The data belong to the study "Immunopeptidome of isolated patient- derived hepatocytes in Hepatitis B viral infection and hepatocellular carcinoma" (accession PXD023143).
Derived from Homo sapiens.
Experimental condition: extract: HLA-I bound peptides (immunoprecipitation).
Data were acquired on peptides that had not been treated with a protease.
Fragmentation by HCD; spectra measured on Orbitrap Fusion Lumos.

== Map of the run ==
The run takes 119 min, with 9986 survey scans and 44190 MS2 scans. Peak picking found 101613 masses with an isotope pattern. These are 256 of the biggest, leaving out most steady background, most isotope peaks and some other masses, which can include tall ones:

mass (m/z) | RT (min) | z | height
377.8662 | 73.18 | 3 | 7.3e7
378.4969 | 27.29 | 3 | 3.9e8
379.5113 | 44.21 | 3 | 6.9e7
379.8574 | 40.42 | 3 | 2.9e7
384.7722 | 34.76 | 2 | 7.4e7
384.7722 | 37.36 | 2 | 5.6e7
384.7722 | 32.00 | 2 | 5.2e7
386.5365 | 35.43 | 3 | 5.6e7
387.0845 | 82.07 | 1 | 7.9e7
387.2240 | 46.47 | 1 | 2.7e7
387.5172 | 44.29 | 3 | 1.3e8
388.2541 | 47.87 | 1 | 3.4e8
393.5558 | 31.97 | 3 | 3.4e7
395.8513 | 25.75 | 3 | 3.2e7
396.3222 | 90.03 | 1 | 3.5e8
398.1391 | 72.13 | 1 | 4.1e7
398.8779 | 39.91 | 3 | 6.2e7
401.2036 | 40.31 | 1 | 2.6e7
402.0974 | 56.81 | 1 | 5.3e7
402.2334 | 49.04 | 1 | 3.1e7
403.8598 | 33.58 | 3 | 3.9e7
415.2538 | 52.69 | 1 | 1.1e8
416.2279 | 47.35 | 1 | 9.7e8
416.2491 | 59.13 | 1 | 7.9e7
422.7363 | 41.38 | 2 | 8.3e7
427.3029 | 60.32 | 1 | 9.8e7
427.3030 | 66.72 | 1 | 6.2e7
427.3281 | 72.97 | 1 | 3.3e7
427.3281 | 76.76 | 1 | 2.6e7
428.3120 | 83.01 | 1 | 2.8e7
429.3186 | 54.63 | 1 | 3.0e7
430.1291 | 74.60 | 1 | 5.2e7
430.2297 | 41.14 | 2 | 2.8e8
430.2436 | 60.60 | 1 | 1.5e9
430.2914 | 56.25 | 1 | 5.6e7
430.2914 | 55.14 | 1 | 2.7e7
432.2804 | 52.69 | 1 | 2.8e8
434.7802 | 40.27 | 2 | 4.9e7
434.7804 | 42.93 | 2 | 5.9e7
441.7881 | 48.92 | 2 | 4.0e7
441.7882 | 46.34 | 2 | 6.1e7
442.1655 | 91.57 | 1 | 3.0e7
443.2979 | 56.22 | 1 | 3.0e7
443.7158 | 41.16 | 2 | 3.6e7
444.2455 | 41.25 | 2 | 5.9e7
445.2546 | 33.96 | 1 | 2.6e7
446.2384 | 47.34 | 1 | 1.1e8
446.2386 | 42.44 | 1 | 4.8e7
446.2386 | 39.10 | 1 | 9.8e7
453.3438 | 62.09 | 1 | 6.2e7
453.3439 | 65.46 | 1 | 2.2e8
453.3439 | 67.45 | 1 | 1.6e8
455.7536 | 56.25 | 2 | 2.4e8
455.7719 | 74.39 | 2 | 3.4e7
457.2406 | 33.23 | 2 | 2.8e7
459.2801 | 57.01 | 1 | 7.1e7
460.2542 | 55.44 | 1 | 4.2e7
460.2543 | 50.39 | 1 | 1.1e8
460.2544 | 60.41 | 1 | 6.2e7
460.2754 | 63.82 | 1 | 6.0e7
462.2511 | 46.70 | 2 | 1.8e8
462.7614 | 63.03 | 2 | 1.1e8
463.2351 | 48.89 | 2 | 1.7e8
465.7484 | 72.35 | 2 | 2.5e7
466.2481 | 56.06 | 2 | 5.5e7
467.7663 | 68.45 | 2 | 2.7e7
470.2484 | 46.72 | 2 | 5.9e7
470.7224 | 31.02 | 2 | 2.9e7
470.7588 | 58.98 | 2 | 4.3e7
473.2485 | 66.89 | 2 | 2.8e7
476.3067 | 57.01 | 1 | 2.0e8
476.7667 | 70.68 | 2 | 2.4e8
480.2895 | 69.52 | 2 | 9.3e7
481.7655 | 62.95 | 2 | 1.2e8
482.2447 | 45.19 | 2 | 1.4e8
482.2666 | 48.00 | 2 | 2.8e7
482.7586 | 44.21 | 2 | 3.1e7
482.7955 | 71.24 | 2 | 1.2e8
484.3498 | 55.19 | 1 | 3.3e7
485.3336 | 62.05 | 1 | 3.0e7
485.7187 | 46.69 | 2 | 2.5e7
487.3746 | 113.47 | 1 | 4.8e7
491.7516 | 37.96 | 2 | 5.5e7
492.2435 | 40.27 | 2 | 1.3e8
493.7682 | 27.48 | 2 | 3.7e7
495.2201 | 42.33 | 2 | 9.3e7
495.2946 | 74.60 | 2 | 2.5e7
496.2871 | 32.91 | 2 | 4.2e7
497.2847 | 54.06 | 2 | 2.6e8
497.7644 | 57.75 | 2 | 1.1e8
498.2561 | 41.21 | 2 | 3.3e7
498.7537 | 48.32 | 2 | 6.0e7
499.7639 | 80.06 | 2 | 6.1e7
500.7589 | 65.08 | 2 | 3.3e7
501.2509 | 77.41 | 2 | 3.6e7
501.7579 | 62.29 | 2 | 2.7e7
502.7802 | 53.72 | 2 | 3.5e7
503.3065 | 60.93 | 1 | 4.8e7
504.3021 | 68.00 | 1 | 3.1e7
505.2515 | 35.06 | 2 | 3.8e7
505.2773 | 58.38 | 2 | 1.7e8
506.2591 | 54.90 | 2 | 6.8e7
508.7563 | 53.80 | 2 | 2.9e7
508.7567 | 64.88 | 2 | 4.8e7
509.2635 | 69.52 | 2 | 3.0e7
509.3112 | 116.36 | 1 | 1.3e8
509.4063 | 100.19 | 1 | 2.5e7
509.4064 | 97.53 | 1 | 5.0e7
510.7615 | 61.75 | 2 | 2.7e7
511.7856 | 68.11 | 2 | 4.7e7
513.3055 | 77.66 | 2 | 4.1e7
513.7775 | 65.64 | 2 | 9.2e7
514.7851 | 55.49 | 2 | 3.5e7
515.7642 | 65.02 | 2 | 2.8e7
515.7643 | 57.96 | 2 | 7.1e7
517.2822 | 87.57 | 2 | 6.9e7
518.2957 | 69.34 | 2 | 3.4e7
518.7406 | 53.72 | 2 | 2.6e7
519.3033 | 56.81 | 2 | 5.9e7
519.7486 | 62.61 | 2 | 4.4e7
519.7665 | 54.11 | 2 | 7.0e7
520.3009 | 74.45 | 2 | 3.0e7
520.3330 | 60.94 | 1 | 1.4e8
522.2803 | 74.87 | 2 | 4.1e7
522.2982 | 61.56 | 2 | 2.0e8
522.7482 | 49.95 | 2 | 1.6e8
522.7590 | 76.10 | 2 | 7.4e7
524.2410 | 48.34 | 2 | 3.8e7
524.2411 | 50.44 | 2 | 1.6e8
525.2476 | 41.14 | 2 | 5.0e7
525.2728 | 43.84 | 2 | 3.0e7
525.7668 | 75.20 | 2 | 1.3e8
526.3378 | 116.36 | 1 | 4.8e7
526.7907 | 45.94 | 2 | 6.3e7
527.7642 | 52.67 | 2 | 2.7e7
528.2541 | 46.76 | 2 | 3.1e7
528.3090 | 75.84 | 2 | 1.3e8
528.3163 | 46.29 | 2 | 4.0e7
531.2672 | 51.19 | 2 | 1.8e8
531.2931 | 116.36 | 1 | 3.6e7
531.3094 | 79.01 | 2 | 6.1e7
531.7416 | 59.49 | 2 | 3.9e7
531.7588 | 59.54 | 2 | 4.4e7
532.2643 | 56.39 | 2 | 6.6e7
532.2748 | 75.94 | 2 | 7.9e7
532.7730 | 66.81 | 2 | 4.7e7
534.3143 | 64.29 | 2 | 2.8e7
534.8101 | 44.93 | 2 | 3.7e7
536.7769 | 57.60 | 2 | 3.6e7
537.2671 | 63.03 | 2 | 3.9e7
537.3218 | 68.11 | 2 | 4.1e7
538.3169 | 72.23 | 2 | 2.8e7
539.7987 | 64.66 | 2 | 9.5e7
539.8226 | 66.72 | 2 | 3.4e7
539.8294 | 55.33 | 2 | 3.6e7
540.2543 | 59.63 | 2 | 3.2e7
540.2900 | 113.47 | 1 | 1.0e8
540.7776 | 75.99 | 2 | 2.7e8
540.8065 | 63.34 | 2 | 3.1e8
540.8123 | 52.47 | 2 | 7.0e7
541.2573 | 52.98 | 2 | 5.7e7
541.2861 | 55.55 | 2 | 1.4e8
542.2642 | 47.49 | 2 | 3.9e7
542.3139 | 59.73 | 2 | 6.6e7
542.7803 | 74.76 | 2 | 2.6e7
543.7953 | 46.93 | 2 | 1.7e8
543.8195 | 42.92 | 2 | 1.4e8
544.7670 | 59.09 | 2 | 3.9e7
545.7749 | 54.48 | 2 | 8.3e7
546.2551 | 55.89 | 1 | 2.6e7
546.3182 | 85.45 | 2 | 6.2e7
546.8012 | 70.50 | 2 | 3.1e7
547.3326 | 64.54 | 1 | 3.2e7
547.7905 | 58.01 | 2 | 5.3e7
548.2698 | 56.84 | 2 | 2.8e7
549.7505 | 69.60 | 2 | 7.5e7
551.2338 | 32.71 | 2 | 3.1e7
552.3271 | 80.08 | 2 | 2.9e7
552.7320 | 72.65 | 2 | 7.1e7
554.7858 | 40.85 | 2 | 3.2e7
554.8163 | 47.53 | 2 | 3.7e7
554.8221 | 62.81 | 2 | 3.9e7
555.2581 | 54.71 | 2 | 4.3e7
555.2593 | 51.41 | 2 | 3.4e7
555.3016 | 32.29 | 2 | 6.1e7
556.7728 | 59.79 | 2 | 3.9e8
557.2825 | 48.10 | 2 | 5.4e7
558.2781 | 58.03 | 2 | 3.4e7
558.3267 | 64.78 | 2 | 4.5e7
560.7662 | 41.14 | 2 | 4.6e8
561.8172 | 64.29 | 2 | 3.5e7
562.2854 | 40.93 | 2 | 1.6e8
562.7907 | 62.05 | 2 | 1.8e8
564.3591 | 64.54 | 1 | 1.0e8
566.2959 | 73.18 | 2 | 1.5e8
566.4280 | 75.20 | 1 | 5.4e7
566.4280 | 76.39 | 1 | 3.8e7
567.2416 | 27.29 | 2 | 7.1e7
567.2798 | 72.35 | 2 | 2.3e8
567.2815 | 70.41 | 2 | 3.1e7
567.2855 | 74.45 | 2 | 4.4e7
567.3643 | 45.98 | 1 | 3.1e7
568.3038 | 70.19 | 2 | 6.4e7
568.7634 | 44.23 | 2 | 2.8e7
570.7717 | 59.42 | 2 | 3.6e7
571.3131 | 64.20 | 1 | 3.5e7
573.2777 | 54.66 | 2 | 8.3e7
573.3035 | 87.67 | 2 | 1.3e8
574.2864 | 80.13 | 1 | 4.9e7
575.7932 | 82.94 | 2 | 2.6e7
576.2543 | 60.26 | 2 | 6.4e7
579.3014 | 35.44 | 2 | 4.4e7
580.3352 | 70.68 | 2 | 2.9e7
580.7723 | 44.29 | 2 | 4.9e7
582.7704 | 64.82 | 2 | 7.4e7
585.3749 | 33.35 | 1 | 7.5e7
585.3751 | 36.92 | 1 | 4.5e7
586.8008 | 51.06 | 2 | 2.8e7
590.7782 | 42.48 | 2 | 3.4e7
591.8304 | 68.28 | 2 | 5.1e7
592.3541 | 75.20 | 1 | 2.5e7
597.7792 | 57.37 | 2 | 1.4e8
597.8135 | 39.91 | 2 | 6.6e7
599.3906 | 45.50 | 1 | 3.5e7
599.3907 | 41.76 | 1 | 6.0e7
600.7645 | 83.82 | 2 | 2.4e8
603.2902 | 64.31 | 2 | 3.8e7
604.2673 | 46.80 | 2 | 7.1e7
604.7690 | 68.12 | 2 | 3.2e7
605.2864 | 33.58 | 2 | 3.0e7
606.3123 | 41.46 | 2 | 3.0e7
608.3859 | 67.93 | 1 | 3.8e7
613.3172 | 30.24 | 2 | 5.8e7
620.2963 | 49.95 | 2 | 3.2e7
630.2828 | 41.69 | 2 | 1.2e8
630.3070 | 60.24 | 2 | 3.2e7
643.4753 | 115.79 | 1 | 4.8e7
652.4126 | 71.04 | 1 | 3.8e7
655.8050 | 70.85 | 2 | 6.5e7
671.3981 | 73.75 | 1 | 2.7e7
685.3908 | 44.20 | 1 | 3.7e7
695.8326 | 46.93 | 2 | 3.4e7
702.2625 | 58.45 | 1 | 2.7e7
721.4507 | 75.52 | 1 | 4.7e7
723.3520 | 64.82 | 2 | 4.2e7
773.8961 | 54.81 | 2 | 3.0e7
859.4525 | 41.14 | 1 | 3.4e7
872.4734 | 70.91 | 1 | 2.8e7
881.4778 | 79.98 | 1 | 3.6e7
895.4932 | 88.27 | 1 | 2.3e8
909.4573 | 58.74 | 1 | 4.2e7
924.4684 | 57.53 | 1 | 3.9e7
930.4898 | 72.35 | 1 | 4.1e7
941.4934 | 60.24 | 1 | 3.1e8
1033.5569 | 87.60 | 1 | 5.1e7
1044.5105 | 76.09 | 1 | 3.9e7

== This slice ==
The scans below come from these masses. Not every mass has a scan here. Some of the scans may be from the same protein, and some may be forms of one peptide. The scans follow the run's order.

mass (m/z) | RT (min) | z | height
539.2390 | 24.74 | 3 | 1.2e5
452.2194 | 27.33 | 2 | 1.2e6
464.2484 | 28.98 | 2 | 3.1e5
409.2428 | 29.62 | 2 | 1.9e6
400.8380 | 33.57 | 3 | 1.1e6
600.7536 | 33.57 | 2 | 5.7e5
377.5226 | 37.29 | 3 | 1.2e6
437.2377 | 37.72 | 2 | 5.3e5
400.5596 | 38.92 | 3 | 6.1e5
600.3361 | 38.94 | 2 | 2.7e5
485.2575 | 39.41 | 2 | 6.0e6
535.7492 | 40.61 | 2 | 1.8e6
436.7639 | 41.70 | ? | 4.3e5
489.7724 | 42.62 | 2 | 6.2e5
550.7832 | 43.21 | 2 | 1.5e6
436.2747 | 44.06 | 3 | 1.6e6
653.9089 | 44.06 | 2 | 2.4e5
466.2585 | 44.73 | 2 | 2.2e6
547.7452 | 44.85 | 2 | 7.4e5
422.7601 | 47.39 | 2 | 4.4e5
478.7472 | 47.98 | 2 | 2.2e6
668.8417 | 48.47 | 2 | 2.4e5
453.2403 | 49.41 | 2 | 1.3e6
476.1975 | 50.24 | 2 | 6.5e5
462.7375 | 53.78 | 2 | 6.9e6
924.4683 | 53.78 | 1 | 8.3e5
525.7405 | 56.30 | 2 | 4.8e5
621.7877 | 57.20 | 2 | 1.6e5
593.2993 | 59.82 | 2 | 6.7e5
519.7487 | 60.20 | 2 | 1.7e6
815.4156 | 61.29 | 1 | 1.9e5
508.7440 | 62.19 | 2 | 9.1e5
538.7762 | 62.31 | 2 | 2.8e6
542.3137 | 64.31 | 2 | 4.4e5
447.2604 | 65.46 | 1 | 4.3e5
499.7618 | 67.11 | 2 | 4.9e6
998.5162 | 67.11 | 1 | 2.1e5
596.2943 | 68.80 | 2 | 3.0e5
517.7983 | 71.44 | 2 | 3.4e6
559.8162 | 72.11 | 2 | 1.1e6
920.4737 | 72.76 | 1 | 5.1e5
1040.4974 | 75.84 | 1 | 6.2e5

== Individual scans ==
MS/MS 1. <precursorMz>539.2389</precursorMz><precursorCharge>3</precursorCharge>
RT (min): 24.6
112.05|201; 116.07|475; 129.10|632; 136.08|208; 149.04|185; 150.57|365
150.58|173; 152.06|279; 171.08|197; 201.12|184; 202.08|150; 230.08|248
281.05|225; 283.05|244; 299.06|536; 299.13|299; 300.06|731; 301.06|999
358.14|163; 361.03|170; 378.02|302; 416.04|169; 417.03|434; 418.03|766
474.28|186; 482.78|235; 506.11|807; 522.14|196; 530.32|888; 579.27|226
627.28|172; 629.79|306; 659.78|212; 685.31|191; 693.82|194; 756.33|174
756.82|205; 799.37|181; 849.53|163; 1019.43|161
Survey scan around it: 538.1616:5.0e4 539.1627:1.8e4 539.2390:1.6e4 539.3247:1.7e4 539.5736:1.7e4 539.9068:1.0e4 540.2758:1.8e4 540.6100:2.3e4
Ion assignments: 116.07 [y1], 629.79 [y11 2+], 230.08 [b2], 579.27 [y10 2+], 693.82 [y12 2+], 685.31 [y12-NH3 2+], 358.14 [b3], 202.08 [a2]
Top candidate: NDQTNEGIM(+15.99)HESKP [probable]

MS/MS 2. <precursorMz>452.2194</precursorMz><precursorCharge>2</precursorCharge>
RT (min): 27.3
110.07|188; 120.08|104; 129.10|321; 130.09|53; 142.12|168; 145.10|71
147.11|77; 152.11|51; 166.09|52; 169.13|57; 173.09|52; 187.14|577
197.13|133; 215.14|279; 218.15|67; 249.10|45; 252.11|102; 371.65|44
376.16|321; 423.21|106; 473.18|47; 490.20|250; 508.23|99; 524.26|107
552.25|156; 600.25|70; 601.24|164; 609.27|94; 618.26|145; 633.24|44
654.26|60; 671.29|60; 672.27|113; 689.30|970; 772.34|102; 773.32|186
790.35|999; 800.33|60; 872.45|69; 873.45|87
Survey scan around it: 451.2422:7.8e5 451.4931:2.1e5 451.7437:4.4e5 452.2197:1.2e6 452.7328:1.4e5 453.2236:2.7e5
Ion assignments: 790.35 [y7], 689.30 [y6], 187.14 [a2], 376.16 [y3], 215.14 [b2], 490.20 [y4], 110.07 [H immonium], 773.32 [y7-NH3], 601.24 [y5-NH3], 618.26 [y5], 197.13 [b2-H2O], 672.27 [y6-NH3], 252.11 [internal NH], 772.34 [y7-H2O], 145.10 [internal TA-CO], 173.09 [internal TA], 473.18 [y4-NH3]
Top candidate: ITAQNHGY [secure]

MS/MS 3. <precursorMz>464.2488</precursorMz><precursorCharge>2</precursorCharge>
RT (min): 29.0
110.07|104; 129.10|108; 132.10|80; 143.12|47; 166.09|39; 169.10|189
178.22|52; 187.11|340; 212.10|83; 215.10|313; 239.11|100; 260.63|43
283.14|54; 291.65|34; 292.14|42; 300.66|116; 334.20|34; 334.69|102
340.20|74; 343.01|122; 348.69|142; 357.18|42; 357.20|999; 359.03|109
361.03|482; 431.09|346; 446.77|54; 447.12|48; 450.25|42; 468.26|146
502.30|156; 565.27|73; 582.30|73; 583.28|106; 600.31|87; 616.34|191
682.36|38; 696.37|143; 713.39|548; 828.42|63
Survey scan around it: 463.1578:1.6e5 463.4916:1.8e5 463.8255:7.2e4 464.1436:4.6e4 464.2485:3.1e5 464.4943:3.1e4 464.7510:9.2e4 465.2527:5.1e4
Ion assignments: 357.20 [y6 2+], 713.39 [y6], 187.11 [a2], 215.10 [b2], 616.34 [y5], 502.30 [y4], 468.26 [internal PNKQ], 696.37 [y6-NH3], 348.69 [y6-NH3 2+], 212.10 [internal PN], 132.10 [y1], 340.20 [internal PNK], 582.30 [internal PNKQN], 828.42 [y7], 357.18 [y3-NH3], 682.36 [b6]
Top candidate: VDPNKQNL [secure]

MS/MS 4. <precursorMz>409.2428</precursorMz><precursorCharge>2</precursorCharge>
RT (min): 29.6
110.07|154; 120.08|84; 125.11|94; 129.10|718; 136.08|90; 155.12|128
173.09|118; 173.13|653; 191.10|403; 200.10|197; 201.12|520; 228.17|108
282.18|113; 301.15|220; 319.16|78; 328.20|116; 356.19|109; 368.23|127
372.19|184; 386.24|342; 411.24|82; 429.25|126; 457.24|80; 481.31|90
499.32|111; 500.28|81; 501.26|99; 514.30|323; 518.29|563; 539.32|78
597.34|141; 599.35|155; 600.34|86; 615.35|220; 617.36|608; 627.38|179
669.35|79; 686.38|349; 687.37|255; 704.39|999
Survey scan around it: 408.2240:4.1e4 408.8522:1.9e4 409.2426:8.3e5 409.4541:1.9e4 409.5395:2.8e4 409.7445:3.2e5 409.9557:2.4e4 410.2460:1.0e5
Ion assignments: 704.39 [y7], 173.13 [a2], 617.36 [y6], 518.29 [y5], 201.12 [b2], 191.10 [y2], 686.38 [y7-H2O], 386.24 [internal SVKA], 687.37 [y7-NH3], 301.15 [y3-H2O], 200.10 [internal AQ], 372.19 [y4-H2O], 627.38 [b6], 599.35 [y6-H2O], 429.25 [internal KAQT], 173.09 [y2-H2O], 328.20 [internal KAQ], 282.18 [b3-H2O], 499.32 [b5], 228.17 [internal VK], 501.26 [y5-NH3], 481.31 [b5-H2O], 600.34 [y6-NH3], 500.28 [y5-H2O], 319.16 [y3]
Top candidate: LSVKAQTA [secure]

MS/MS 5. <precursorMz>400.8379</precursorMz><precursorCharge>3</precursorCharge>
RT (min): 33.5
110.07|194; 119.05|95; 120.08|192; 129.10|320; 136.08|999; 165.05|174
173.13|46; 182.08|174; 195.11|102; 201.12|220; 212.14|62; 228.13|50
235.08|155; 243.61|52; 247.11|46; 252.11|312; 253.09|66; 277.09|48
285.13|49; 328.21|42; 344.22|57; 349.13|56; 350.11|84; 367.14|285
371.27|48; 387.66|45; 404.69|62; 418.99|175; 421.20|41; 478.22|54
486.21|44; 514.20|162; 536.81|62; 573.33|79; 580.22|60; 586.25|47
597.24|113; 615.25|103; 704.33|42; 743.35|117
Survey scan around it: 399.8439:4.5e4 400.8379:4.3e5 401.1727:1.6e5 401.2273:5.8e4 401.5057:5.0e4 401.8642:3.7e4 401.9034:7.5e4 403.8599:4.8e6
Ion assignments: 136.08 [Y immonium], 252.11 [b2], 367.14 [b3], 110.07 [H immonium], 120.08 [F immonium], 182.08 [y1], 514.20 [b4], 235.08 [b2-NH3], 743.35 [b6], 597.24 [b5-H2O], 615.25 [b5], 350.11 [b3-NH3], 253.09 [internal HD], 349.13 [b3-H2O], 277.09 [internal M(+15.99)E], 586.25 [y4], 486.21 [a4]
Top candidate: NHDFTKM(+15.99)EY [secure]

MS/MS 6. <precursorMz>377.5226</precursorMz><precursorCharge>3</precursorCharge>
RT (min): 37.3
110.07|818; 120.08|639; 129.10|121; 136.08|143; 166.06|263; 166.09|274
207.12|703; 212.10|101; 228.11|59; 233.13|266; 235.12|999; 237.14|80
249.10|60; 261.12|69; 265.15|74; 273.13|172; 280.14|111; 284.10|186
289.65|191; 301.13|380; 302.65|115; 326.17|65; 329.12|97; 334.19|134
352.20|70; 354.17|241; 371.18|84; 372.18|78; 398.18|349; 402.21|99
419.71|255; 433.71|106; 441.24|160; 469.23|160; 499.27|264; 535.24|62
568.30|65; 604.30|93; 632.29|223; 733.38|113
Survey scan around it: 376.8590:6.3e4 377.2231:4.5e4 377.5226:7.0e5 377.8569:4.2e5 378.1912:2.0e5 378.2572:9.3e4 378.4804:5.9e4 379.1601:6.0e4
Ion assignments: 235.12 [internal HP], 110.07 [H immonium], 207.12 [internal HP-CO], 120.08 [F immonium], 301.13 [internal YH], 398.18 [b3], 166.09 [y1], 233.13 [a2], 499.27 [y4], 632.29 [b5], 273.13 [internal YH-CO], 469.23 [internal HPHP], 136.08 [Y immonium], 334.19 [internal PHV], 733.38 [y6], 433.71 [b7 2+], 402.21 [y3], 604.30 [a5], 237.14 [internal HV], 372.18 [internal HPH], 265.15 [y2], 261.12 [b2], 568.30 [internal PHPHV], 535.24 [internal YHPH]
Top candidate: PYHPHPHVF [secure]

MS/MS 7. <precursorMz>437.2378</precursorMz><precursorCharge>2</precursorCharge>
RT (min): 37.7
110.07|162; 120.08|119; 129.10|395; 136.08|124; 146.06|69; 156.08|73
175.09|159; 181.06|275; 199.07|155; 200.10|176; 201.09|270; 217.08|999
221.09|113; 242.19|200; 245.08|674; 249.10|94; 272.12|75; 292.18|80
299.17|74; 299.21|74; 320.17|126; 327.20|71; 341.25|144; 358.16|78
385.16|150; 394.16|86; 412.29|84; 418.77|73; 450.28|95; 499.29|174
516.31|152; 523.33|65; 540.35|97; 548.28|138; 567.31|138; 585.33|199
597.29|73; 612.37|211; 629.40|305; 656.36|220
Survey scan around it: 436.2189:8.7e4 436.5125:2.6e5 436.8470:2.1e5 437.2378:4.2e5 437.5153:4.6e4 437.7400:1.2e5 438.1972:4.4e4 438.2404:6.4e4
Ion assignments: 217.08 [a2], 245.08 [b2], 629.40 [y6], 201.09 [y2-NH3], 656.36 [b6], 612.37 [y6-NH3], 242.19 [internal LK], 585.33 [b5], 200.10 [y2-H2O], 499.29 [y5-NH3], 516.31 [y5], 341.25 [internal LKV], 567.31 [b5-H2O], 320.17 [b6-NH3 2+], 412.29 [internal LKVA], 358.16 [b3], 272.12 [y3-NH3], 299.21 [internal KVA], 299.17 [internal VAQ]
Top candidate: DELKVAQA [secure]

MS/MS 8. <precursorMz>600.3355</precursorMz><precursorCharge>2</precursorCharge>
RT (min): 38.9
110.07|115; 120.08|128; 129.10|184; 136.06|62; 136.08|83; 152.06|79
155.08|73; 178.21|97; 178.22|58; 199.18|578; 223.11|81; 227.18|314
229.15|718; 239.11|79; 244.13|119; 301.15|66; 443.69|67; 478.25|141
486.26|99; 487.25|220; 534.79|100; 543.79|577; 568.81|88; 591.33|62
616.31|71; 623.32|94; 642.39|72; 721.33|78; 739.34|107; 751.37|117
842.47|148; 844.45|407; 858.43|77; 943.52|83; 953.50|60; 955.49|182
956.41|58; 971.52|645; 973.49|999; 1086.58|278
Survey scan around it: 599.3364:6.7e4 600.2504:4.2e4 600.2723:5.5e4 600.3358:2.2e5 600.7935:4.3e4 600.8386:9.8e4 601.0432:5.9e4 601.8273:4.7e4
Ion assignments: 973.49 [y8], 229.15 [y2], 971.52 [b8], 199.18 [a2], 543.79 [y9 2+], 844.45 [y7], 227.18 [b2], 1086.58 [y9], 487.25 [y8 2+], 955.49 [y8-H2O], 842.47 [b7], 478.25 [y8-H2O 2+], 534.79 [b9 2+], 486.26 [b8 2+], 943.52 [a8], 642.39 [y5], 591.33 [precursor-H2O 2+], 953.50 [b8-H2O]
Top candidate: ILESDRKEPL [secure]

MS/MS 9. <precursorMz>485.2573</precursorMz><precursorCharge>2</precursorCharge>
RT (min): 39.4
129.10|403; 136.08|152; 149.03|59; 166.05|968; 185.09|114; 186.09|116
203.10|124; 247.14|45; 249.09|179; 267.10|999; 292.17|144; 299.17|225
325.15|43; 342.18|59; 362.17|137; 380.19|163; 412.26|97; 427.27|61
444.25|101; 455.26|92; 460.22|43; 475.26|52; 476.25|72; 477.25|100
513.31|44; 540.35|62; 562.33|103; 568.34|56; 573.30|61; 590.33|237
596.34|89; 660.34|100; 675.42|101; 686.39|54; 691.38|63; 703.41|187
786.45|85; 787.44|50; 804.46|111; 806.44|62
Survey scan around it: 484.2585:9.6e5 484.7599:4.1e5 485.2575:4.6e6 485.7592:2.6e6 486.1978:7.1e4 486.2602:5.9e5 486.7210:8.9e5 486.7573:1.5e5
Ion assignments: 267.10 [y2], 166.05 [y1], 590.33 [b5], 299.17 [internal GQI], 703.41 [b6], 249.09 [y2-H2O], 380.19 [y3], 136.08 [Y immonium], 292.17 [b2], 362.17 [y3-H2O], 203.10 [y2-CH4SO], 186.09 [internal GQ], 804.46 [b7], 562.33 [a5], 675.42 [a6], 477.25 [b4], 660.34 [y6-H2O], 412.26 [internal GQIL], 786.45 [b7-H2O], 476.25 [precursor-H2O 2+], 806.44 [y7], 573.30 [b5-NH3], 427.27 [internal KGQI], 686.39 [b6-NH3], 475.26 [y4-H2O], 460.22 [b4-NH3]
Top candidate: YKGQILTM(+15.99) [secure]

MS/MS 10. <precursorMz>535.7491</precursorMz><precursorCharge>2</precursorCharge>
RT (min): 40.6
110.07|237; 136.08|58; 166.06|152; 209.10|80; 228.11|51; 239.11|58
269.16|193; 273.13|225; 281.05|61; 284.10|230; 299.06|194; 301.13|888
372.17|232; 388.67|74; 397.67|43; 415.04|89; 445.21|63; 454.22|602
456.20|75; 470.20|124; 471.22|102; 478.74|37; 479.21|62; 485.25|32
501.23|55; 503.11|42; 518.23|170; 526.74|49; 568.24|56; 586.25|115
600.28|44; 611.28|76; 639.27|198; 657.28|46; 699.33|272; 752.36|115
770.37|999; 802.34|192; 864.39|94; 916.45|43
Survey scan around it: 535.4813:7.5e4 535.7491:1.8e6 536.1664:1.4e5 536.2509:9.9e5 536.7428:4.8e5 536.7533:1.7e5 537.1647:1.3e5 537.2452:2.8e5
Ion assignments: 770.37 [y7], 301.13 [b2], 454.22 [y8 2+], 699.33 [y6], 110.07 [H immonium], 372.17 [b3], 273.13 [a2], 269.16 [y2], 802.34 [b7], 470.20 [b8 2+], 586.25 [y5], 752.36 [y7-H2O], 471.22 [y4], 209.10 [internal HA], 445.21 [y8-H2O 2+], 136.08 [Y immonium], 568.24 [y5-H2O], 526.74 [precursor-H2O 2+], 600.28 [b5], 485.25 [b4]
Top candidate: YHALDSDHL [secure]

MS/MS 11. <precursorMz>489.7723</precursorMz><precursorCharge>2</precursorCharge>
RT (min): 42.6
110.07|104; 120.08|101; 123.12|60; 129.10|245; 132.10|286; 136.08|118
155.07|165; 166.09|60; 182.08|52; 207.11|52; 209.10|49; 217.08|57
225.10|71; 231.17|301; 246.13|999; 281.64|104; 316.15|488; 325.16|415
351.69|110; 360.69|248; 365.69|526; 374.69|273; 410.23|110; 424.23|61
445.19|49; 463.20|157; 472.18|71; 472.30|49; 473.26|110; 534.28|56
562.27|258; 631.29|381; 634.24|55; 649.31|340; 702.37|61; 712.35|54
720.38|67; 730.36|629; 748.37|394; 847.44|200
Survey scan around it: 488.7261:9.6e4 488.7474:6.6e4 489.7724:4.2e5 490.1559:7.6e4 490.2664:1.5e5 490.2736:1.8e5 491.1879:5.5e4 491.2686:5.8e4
Ion assignments: 730.36 [b7-H2O], 365.69 [b7-H2O 2+], 316.15 [b6-H2O 2+], 325.16 [b6 2+], 748.37 [b7], 631.29 [b6-H2O], 649.31 [b6], 231.17 [y2], 132.10 [y1], 374.69 [b7 2+], 562.27 [b5], 847.44 [b8], 463.20 [b4], 110.07 [H immonium], 281.64 [b5 2+], 225.10 [b2], 720.38 [a7], 424.23 [b8 2+], 534.28 [a5], 445.19 [b4-H2O]
Top candidate: SHTHVSVVI [secure]

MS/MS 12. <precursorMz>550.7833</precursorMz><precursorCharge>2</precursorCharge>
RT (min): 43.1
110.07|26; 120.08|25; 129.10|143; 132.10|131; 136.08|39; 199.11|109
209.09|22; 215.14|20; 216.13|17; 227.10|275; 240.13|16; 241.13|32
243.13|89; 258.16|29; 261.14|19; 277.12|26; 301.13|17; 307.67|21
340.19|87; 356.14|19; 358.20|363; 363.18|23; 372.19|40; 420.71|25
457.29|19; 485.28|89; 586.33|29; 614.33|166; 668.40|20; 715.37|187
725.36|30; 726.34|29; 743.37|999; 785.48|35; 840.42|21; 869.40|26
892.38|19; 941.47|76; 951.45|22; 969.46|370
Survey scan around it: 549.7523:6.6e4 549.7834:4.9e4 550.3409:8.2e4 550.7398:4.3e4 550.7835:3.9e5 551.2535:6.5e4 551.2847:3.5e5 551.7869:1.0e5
Ion assignments: 743.37 [b6], 969.46 [b8], 358.20 [y3], 227.10 [internal EP], 715.37 [a6], 614.33 [b5], 132.10 [y1], 199.11 [internal EP-CO], 485.28 [b4], 243.13 [y2-H2O], 340.19 [y3-H2O], 941.47 [a8], 372.19 [b6 2+], 241.13 [b2-NH3], 725.36 [b6-H2O], 586.33 [a5], 258.16 [b2], 726.34 [b6-NH3], 420.71 [b7 2+], 363.18 [b6-H2O 2+], 209.09 [internal EP-H2O], 951.45 [b8-H2O], 307.67 [b5 2+], 840.42 [b7], 457.29 [a4], 261.14 [y2], 356.14 [internal EEP]
Top candidate: TRVQEEPEL [secure]

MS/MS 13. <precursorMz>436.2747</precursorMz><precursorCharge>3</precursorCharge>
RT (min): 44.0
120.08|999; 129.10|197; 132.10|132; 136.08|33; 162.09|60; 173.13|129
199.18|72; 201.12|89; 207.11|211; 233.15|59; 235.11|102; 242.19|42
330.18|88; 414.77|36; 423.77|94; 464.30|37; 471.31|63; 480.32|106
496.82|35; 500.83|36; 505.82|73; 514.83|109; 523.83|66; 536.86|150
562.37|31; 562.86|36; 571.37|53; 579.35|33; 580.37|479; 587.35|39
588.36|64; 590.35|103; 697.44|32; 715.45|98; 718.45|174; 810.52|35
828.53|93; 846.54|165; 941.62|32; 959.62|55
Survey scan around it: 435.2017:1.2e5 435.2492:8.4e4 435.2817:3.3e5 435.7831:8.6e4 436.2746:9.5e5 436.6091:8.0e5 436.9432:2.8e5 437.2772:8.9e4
Ion assignments: 120.08 [F immonium], 580.37 [y11 2+], 207.11 [a2], 718.45 [y7], 846.54 [y8], 536.86 [y10 2+], 132.10 [y1], 173.13 [internal SL-CO], 480.32 [y9 2+], 590.35 [y6], 235.11 [b2], 423.77 [y8 2+], 828.53 [y8-H2O], 201.12 [internal SL], 330.18 [b3-H2O], 588.36 [b11 2+], 471.31 [y9-H2O 2+], 233.15 [y2], 959.62 [y9], 242.19 [internal IK], 414.77 [y8-H2O 2+], 579.35 [b11-H2O 2+], 941.62 [y9-H2O]
Top candidate: FSLIKKGKATTI [secure]

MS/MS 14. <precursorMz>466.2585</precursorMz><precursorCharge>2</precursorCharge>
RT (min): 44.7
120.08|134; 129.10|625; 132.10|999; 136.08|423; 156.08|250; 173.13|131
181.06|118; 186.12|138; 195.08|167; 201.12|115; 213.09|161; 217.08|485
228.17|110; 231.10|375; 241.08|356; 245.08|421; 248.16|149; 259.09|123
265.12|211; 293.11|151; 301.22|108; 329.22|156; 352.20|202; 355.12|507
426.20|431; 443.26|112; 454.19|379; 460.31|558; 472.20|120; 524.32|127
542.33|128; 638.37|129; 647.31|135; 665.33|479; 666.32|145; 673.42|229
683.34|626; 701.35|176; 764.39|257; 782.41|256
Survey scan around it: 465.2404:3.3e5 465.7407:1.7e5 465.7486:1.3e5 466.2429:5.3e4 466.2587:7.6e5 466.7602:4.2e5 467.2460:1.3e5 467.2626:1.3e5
Ion assignments: 132.10 [y1], 683.34 [b6-H2O], 460.31 [y4], 355.12 [b3-H2O], 454.19 [b4-H2O], 231.10 [a2], 241.08 [b2-H2O], 782.41 [b7-H2O], 673.42 [y6], 701.35 [b6], 329.22 [internal VKT], 173.13 [internal TV-CO], 259.09 [b2], 472.20 [b4], 201.12 [internal TV], 443.26 [internal NVKT], 228.17 [internal VK]
Top candidate: EENVKTVL [secure]

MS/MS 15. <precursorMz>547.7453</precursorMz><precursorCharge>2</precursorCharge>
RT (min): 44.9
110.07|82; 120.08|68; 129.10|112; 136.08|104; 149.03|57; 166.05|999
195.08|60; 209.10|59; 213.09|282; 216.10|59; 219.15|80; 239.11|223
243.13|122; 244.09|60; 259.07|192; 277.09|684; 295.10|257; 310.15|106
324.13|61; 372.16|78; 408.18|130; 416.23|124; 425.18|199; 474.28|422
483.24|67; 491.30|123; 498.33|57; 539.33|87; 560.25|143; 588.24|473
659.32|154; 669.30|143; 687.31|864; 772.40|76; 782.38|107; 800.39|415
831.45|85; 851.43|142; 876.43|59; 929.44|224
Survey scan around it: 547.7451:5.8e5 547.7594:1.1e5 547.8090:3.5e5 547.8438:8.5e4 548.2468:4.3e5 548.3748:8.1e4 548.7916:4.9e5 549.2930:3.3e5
Ion assignments: 166.05 [y1], 687.31 [b6], 277.09 [y2-H2O], 588.24 [b5], 800.39 [b7], 295.10 [y2], 929.44 [b8], 239.11 [b2], 425.18 [b4], 659.32 [a6], 560.25 [a5], 669.30 [b6-H2O], 408.18 [y3], 243.13 [internal LE], 782.38 [b7-H2O], 310.15 [b3], 136.08 [Y immonium], 110.07 [H immonium], 772.40 [a7], 324.13 [internal HAD], 209.10 [internal HA]
Top candidate: THADYVLEM(+15.99) [secure]

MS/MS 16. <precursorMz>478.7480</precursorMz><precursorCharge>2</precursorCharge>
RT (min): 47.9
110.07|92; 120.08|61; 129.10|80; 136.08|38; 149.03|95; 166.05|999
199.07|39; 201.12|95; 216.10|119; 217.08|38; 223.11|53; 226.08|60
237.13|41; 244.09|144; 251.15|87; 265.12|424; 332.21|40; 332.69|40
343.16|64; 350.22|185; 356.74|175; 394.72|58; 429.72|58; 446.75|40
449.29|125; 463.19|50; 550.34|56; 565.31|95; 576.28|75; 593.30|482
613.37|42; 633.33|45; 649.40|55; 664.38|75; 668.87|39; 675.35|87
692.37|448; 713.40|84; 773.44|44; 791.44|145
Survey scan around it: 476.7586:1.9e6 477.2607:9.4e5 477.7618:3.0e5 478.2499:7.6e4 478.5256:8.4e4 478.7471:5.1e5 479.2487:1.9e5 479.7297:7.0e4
Ion assignments: 166.05 [y1], 593.30 [b5], 692.37 [b6], 265.12 [y2], 350.22 [internal VHL], 791.44 [b7], 244.09 [b2], 449.29 [internal VHLV], 216.10 [a2], 565.31 [a5], 201.12 [y2-CH4SO], 110.07 [H immonium], 251.15 [internal HL], 675.35 [b6-NH3], 713.40 [y6], 664.38 [a6], 576.28 [b5-NH3], 343.16 [b3], 226.08 [b2-H2O], 550.34 [y5-CH4SO], 649.40 [y6-CH4SO], 463.19 [b4-NH3], 237.13 [internal VH], 446.75 [precursor-CH4SO 2+]
Top candidate: NEVHLVVM(+15.99) [secure]

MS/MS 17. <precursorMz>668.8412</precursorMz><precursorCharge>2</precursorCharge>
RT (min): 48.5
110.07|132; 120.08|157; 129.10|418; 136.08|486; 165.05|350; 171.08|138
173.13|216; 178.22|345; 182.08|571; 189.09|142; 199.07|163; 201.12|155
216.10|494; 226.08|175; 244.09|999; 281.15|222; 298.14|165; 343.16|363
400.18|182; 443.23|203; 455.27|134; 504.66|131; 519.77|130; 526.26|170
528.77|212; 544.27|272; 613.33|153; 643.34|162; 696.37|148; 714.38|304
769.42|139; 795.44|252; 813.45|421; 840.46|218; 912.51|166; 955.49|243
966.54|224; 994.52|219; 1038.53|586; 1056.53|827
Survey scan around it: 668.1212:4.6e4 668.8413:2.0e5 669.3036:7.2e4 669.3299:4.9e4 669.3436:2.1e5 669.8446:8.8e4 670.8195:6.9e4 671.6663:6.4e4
Ion assignments: 244.09 [b2], 1056.53 [b10], 1038.53 [b10-H2O], 182.08 [y1], 216.10 [a2], 136.08 [Y immonium], 343.16 [b3], 955.49 [b9], 281.15 [y2], 994.52 [y9], 840.46 [b8], 173.13 [internal TV-CO], 528.77 [b10 2+], 443.23 [internal KQAD], 400.18 [b4], 226.08 [b2-H2O], 201.12 [internal TV], 769.42 [b7], 519.77 [b10-H2O 2+]
Top candidate: NEVGLKQADTVY [secure]

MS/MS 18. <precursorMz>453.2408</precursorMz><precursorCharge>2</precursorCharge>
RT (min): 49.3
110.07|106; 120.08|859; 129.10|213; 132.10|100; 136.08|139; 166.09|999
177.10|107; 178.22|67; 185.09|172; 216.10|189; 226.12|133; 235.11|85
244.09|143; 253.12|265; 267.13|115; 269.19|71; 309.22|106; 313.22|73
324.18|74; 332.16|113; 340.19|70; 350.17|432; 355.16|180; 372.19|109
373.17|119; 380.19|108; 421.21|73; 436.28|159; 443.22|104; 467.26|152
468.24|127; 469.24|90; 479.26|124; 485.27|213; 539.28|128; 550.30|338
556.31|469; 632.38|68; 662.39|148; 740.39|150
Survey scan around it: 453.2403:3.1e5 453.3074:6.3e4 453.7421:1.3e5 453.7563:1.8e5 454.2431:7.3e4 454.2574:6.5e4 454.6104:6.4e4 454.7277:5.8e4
Ion assignments: 166.09 [y1], 120.08 [F immonium], 556.31 [b5], 350.17 [y3], 253.12 [y2], 485.27 [b4], 216.10 [a2], 355.16 [b3-NH3], 185.09 [internal PS], 467.26 [b4-H2O], 740.39 [b7], 662.39 [y6], 244.09 [b2], 539.28 [b5-NH3], 468.24 [b4-NH3], 332.16 [y3-H2O], 372.19 [b3], 235.11 [y2-H2O], 421.21 [y4], 313.22 [internal KIA]
Top candidate: NEKIAPSF [secure]

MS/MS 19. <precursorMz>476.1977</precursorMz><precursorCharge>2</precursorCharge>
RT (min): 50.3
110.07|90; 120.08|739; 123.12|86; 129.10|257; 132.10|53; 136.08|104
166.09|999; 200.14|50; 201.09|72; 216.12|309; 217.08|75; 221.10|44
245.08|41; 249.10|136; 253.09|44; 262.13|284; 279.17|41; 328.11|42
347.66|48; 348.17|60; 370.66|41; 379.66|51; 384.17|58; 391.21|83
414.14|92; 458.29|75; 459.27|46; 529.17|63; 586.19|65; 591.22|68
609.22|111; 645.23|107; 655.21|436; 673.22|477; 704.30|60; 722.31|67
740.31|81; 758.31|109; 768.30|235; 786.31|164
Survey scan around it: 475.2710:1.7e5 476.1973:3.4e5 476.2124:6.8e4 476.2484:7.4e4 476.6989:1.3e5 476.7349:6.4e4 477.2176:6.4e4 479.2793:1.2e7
Ion assignments: 166.09 [y1], 120.08 [F immonium], 673.22 [b6], 655.21 [b6-H2O], 768.30 [b7-H2O], 786.31 [b7], 609.22 [b6-CH4SO], 758.31 [a7], 645.23 [a6], 414.14 [b3], 110.07 [H immonium], 722.31 [b7-CH4SO], 586.19 [b5], 529.17 [b4], 253.09 [internal HD], 328.11 [b6-H2O 2+], 279.17 [y2]
Top candidate: M(+15.99)EHDGSLF [secure]

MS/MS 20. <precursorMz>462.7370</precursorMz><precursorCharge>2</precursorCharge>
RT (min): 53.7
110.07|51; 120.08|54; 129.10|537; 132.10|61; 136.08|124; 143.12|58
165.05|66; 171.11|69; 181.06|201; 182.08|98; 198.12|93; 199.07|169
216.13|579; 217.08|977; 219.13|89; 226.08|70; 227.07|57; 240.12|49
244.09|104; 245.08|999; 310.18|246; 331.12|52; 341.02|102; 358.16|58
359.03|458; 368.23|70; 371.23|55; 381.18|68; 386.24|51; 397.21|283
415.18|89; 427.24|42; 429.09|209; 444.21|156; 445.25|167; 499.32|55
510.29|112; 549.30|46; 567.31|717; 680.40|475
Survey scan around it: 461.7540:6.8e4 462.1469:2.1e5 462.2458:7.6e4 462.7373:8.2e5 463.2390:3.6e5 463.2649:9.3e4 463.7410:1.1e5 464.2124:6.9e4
Ion assignments: 245.08 [b2], 217.08 [a2], 567.31 [y5], 216.13 [internal SK], 680.40 [y6], 397.21 [y3], 310.18 [y2], 136.08 [Y immonium], 510.29 [y4], 182.08 [y1], 198.12 [internal SK-H2O], 415.18 [b4], 171.11 [internal LG], 358.16 [b3], 143.12 [internal LG-CO], 227.07 [b2-H2O], 371.23 [internal LGLS], 386.24 [internal GLSK], 549.30 [y5-H2O]
Top candidate: DELGLSKY [secure]

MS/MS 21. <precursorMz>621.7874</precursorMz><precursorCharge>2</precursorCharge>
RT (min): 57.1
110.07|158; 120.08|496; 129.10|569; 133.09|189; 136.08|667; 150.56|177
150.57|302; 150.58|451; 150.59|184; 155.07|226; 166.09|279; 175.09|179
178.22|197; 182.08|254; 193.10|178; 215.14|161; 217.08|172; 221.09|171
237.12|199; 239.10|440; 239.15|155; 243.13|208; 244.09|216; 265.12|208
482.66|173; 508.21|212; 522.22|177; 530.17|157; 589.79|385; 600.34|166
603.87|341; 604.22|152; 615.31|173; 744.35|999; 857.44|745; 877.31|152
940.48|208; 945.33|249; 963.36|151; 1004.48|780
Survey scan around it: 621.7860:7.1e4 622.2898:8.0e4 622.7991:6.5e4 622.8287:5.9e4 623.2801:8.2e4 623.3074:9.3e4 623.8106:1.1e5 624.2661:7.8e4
Ion assignments: 744.35 [b6], 1004.48 [b8], 857.44 [b7], 136.08 [Y immonium], 239.10 [y2], 589.79 [precursor-CH4SO 2+], 182.08 [y1], 940.48 [b8-CH4SO], 615.31 [b5], 217.08 [a2], 221.09 [y2-H2O]
Top candidate: DERITELM(+15.99)GY [secure]

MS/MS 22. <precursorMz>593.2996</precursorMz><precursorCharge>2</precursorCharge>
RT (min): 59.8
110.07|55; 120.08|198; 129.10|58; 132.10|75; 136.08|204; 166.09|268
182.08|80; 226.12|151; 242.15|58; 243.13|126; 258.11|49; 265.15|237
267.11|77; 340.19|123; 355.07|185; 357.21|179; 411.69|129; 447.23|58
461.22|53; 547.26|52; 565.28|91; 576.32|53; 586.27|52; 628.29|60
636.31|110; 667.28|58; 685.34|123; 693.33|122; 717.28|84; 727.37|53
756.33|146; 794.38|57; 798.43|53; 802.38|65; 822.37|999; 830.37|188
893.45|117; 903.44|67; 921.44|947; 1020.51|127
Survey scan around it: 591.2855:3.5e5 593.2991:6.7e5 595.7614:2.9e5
Ion assignments: 822.37 [b9], 921.44 [b10], 166.09 [y1], 265.15 [y2], 120.08 [F immonium], 411.69 [b9 2+], 1020.51 [b11], 693.33 [b8], 893.45 [a10], 636.31 [b7], 565.28 [b6], 903.44 [b10-H2O], 794.38 [a9], 110.07 [H immonium], 461.22 [b10 2+], 547.26 [b6-H2O], 258.11 [internal AGE]
Top candidate: GHPSSVAGEVVF [secure]

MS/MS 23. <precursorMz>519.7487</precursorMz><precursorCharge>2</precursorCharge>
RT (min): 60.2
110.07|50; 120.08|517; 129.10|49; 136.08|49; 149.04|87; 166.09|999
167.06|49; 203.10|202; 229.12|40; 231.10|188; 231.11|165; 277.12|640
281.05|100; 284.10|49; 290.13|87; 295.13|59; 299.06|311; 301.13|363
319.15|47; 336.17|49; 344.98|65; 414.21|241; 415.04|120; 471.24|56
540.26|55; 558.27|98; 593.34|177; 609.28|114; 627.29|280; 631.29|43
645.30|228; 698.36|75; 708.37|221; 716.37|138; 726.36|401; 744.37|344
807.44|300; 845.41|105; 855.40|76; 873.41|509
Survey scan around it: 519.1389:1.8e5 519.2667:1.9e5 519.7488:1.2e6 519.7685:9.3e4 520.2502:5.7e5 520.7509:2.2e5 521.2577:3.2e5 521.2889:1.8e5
Ion assignments: 166.09 [y1], 277.12 [y2-H2O], 120.08 [F immonium], 873.41 [b8], 726.36 [b7-H2O], 301.13 [b2], 744.37 [b7], 627.29 [b6-H2O], 414.21 [b3], 645.30 [b6], 716.37 [a7], 845.41 [a8], 558.27 [b5], 855.40 [b8-H2O], 295.13 [y2], 471.24 [b4], 540.26 [b5-H2O], 110.07 [H immonium], 136.08 [Y immonium], 229.12 [internal VE]
Top candidate: YHIGSSVEF [secure]

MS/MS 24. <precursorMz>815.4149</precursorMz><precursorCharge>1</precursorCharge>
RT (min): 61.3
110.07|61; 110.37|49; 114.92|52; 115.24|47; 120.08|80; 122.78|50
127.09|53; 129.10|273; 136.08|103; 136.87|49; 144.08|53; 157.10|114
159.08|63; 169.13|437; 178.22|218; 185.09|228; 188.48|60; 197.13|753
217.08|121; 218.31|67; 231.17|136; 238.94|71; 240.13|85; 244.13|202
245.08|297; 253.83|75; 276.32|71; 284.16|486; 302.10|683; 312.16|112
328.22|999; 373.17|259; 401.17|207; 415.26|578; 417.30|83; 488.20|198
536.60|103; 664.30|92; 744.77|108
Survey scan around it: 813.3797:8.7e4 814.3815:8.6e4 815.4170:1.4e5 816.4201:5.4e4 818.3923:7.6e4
Ion assignments: 328.22 [y3], 197.13 [internal PV], 302.10 [b3], 415.26 [y4], 284.16 [internal VSP], 169.13 [internal PV-CO], 245.08 [b2], 129.10 [internal GV-CO], 373.17 [a4], 185.09 [internal SP], 401.17 [b4], 244.13 [internal GVS], 488.20 [b5], 231.17 [y2], 217.08 [a2], 157.10 [internal GV]
Top candidate: DEGVSPVL [secure]

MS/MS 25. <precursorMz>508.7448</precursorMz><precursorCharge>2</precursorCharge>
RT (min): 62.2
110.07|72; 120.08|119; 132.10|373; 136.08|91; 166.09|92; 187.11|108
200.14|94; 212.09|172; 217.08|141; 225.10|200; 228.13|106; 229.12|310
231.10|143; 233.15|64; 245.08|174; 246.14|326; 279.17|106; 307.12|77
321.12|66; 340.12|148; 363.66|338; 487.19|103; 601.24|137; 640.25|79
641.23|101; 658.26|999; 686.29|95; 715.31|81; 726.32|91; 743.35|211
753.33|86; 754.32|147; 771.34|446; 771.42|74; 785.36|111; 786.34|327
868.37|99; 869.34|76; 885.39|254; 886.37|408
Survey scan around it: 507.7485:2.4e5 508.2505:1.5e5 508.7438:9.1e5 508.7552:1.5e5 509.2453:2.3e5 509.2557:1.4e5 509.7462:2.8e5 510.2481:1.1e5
Ion assignments: 658.26 [b6], 771.34 [b7], 132.10 [y1], 246.14 [y2], 229.12 [y2-NH3], 885.39 [b8], 743.35 [a7], 225.10 [b2], 340.12 [b3], 754.32 [b7-NH3], 601.24 [b5], 120.08 [F immonium], 228.13 [y2-H2O], 487.19 [b4], 641.23 [b6-NH3], 868.37 [b8-NH3], 753.33 [b7-H2O], 640.25 [b6-H2O], 110.07 [H immonium], 321.12 [b6-NH3 2+]
Top candidate: SHDFNGLNL [secure]

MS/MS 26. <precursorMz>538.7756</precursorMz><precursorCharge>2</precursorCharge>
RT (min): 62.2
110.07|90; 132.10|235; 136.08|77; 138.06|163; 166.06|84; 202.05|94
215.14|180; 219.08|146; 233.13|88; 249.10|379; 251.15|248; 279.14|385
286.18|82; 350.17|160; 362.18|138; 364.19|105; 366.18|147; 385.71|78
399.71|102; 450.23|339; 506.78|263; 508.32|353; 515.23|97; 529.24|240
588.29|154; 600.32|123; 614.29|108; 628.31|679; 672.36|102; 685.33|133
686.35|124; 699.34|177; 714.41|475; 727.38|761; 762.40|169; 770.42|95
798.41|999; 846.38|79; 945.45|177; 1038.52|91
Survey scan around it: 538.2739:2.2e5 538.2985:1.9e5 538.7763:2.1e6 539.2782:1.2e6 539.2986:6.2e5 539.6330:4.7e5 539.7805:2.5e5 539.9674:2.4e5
Ion assignments: 798.41 [b7], 727.38 [b6], 628.31 [b5], 279.14 [y2], 506.78 [precursor-CH4SO 2+], 251.15 [b2], 529.24 [b4], 132.10 [y1], 215.14 [y2-CH4SO], 945.45 [b8], 762.40 [y7-CH4SO], 350.17 [y3], 366.18 [b3], 219.08 [internal AM(+15.99)], 600.32 [a5], 364.19 [b6 2+], 399.71 [b7 2+], 515.23 [internal HDYV], 770.42 [a7], 110.07 [H immonium], 286.18 [y3-CH4SO], 136.08 [Y immonium]
Top candidate: IHDYVVAM(+15.99)L [secure]

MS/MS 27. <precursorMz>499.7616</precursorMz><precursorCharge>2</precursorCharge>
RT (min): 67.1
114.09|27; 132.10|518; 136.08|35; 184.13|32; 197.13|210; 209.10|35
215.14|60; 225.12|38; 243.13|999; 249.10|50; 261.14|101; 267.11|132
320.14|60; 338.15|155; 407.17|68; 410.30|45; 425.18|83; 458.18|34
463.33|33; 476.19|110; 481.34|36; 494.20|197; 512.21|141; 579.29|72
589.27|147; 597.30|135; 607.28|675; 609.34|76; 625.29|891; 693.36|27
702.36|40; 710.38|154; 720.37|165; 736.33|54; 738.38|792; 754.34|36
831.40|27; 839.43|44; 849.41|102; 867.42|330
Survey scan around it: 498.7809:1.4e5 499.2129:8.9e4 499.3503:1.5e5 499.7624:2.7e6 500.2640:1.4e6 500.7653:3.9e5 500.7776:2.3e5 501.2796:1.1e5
Ion assignments: 243.13 [y2-H2O], 625.29 [b6], 738.38 [b7], 607.28 [b6-H2O], 132.10 [y1], 867.42 [b8], 494.20 [b5-H2O], 720.37 [b7-H2O], 338.15 [b3], 710.38 [a7], 512.21 [b5], 597.30 [a6], 267.11 [b2], 849.41 [b8-H2O], 261.14 [y2], 425.18 [b4], 407.17 [b4-H2O], 320.14 [b3-H2O], 249.10 [b2-H2O], 839.43 [a8], 209.10 [internal HA], 114.09 [y1-H2O]
Top candidate: EHASSLLEL [secure]

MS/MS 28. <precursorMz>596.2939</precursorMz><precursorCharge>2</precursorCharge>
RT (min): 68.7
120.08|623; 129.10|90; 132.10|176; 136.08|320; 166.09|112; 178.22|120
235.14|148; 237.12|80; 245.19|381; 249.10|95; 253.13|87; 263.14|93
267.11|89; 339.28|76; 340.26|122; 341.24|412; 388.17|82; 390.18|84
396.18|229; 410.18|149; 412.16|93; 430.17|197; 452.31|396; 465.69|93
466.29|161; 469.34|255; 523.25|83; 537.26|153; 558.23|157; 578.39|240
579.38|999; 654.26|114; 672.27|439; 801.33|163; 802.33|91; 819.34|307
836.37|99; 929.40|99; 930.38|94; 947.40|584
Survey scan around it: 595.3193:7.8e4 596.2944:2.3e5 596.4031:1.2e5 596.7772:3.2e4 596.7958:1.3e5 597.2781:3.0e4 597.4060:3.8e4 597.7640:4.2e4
Ion assignments: 120.08 [F immonium], 947.40 [b7], 672.27 [b5], 245.19 [y2], 136.08 [Y immonium], 819.34 [b6], 430.17 [b3], 132.10 [y1], 801.33 [b6-H2O], 558.23 [b4], 410.18 [b6 2+], 654.26 [b5-H2O], 929.40 [b7-H2O], 249.10 [b2-H2O], 465.69 [b7-NH3 2+], 412.16 [b3-H2O], 267.11 [b2], 390.18 [internal QNF], 523.25 [y8-NH3 2+]
Top candidate: EHYQNFQLL [secure]

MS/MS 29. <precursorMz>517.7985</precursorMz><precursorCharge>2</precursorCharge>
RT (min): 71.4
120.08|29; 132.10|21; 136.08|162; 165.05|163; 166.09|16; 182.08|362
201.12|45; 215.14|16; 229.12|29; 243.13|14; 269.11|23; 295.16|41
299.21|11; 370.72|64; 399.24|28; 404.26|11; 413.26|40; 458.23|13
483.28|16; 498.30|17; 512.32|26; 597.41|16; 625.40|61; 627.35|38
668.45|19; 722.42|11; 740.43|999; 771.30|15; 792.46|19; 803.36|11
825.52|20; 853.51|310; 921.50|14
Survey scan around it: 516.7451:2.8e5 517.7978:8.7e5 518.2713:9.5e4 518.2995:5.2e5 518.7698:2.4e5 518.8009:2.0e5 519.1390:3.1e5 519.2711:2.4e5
Ion assignments: 740.43 [b6], 182.08 [y1], 853.51 [b7], 136.08 [Y immonium], 370.72 [b6 2+], 625.40 [b5], 201.12 [internal LD-CO], 295.16 [y2], 229.12 [internal LD], 399.24 [b3], 512.32 [b4], 825.52 [a7], 792.46 [y6], 498.30 [internal RILD], 215.14 [a2], 597.41 [a5], 921.50 [y7], 243.13 [b2], 722.42 [b6-H2O]
Top candidate: LERILDIY [secure]

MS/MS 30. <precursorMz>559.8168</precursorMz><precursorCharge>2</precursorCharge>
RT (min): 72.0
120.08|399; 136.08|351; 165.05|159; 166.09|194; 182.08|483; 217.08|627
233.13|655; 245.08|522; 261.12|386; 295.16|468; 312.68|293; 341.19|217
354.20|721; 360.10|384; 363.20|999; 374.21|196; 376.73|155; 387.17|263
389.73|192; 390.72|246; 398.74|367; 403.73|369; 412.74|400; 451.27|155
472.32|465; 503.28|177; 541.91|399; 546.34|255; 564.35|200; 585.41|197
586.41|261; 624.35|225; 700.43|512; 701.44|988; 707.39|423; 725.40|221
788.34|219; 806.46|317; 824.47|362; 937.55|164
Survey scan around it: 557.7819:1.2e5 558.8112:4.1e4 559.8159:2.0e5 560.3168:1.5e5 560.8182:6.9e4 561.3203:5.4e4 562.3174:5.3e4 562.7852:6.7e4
Ion assignments: 363.20 [b6 2+], 354.20 [b6-H2O 2+], 233.13 [a2], 182.08 [y1], 295.16 [y2], 707.39 [b6-H2O], 412.74 [b7 2+], 261.12 [b2], 403.73 [b7-H2O 2+], 824.47 [b7], 136.08 [Y immonium], 806.46 [b7-H2O], 312.68 [b5 2+], 624.35 [b5], 725.40 [b6], 374.21 [b3], 937.55 [b8], 451.27 [internal IHTV]
Top candidate: PYIIHTVLY [secure]

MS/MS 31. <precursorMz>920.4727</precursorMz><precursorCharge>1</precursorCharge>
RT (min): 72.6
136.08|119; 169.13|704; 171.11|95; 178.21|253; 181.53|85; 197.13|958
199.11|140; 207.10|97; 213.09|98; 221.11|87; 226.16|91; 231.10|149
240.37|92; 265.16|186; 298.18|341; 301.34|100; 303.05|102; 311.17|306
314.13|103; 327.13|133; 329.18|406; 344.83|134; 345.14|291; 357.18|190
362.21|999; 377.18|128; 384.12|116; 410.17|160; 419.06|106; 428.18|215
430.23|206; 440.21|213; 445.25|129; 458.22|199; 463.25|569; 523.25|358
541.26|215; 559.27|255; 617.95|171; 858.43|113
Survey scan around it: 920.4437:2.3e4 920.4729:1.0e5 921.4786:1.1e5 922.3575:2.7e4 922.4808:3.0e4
Ion assignments: 362.21 [y3], 463.25 [y4], 329.18 [internal GGIT], 298.18 [internal TPV], 345.14 [b4], 559.27 [b6], 541.26 [b6-H2O], 440.21 [b5-H2O], 430.23 [a5], 458.22 [b5], 357.18 [internal EGGI], 265.16 [y2], 231.10 [b2], 327.13 [b4-H2O], 445.25 [y4-H2O]
Top candidate: TEGGITPVF [secure]

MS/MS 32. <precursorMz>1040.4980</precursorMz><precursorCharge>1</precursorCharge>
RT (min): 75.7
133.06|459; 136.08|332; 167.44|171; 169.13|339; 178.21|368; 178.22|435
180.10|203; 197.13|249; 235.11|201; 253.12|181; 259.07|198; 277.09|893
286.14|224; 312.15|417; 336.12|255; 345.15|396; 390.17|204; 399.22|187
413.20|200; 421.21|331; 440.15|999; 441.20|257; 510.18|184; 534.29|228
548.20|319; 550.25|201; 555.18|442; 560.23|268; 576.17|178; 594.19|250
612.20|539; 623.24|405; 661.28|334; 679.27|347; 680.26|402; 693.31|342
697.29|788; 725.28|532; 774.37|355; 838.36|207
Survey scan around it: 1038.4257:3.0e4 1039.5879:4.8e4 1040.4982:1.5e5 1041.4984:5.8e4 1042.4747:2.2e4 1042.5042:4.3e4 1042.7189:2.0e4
Ion assignments: 440.15 [b3], 277.09 [b2], 697.29 [a6], 612.20 [b5], 725.28 [b6], 555.18 [b4], 774.37 [b7-CH4SO], 661.28 [b6-CH4SO], 136.08 [Y immonium], 548.20 [b5-CH4SO], 336.12 [internal YDG], 594.19 [b5-H2O], 286.14 [internal DGI], 838.36 [b7], 399.22 [internal DGIL]
Top candidate: M(+15.99)EYDGILIA [secure]

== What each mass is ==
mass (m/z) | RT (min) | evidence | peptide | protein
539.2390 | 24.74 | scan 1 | NDQTNEGIM(+15.99)HESKP | CPS1
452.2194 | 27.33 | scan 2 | ITAQNHGY | CPS1
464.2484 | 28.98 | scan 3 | VDPNKQNL | CPS1
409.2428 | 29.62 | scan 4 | LSVKAQTA | CPS1
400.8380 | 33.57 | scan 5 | NHDFTKM(+15.99)EY | CPS1
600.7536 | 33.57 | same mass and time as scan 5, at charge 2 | NHDFTKM(+15.99)EY | CPS1
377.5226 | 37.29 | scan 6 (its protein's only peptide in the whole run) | PYHPHPHVF | FOXN3 (rests on one peptide)
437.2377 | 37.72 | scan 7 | DELKVAQA | CPS1
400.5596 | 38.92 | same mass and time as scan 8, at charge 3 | ILESDRKEPL | CPS1
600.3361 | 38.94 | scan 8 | ILESDRKEPL | CPS1
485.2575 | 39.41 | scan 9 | YKGQILTM(+15.99) | CPS1
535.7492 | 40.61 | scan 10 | YHALDSDHL | HIF1A
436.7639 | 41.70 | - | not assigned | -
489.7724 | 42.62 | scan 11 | SHTHVSVVI | UPF2
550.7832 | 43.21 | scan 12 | TRVQEEPEL | FKBP8
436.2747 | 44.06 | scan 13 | FSLIKKGKATTI | CPS1
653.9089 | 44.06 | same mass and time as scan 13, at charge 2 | FSLIKKGKATTI | CPS1
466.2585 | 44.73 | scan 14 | EENVKTVL | CPS1
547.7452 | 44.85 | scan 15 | THADYVLEM(+15.99) | THOP1
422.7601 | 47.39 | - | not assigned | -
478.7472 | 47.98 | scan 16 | NEVHLVVM(+15.99) | UBR4
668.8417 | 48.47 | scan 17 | NEVGLKQADTVY | CPS1
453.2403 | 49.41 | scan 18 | NEKIAPSF | CPS1
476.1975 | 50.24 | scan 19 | M(+15.99)EHDGSLF | HIF1A
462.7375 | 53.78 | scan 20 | DELGLSKY | CPS1
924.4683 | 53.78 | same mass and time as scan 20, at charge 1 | DELGLSKY | CPS1
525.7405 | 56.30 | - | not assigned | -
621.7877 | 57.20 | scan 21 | DERITELM(+15.99)GY | HIF1A
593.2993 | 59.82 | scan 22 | GHPSSVAGEVVF | CPS1
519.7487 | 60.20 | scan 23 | YHIGSSVEF | CPS1
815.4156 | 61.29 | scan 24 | DEGVSPVL | UBR4
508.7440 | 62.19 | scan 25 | SHDFNGLNL | UPF2
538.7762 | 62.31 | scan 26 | IHDYVVAM(+15.99)L | SHPK
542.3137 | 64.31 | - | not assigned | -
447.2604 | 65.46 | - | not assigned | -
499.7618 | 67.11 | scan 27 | EHASSLLEL | UBR4
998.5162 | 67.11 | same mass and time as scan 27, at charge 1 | EHASSLLEL | UBR4
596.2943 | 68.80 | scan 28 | EHYQNFQLL | UBR4
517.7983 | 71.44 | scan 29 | LERILDIY | CPS1
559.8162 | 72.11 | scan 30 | PYIIHTVLY | UBR4
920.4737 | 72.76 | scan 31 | TEGGITPVF | SHPK
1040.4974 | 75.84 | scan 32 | M(+15.99)EYDGILIA | CPS1

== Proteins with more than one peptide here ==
- Scans 1, 2, 3, 4, 5, 7, 8, 9, 13, 14, 17, 18, 20, 22, 23, 29 and 32: 17 peptides of Carbamoyl-phosphate synthase [ammonia], mitochondrial (CPS1, P31327). These scans cover residues 39-46, 62-73, 89-96, 113-120, 193-200, 248-262, 281-290, 332-339, 357-370, 395-406, 454-461, 472-483, 558-565, 984-992, 1037-1044 and 1097-1104 of its 1500 residues.
- Scans 10, 19 and 21: 3 peptides of Hypoxia-inducible factor 1-alpha (HIF1A, Q16665). These scans cover residues 256-265, 279-287 and 722-729 of its 826 residues.
- Scans 11 and 25: 2 peptides of Regulator of nonsense transcripts 2 (UPF2, Q9HAU5). These scans cover residues 190-198 and 301-309 of its 1272 residues.
- Scans 16, 24, 27, 28 and 30: 5 peptides of E3 ubiquitin-protein ligase UBR4 (UBR4, Q5T4S7). These scans cover residues 401-409, 1066-1074, 3049-3056, 3312-3319 and 4991-4999 of its 5183 residues.
- Scans 26 and 31: 2 peptides of Sedoheptulokinase (SHPK, Q9UHJ6). These scans cover residues 108-116 and 178-186 of its 478 residues.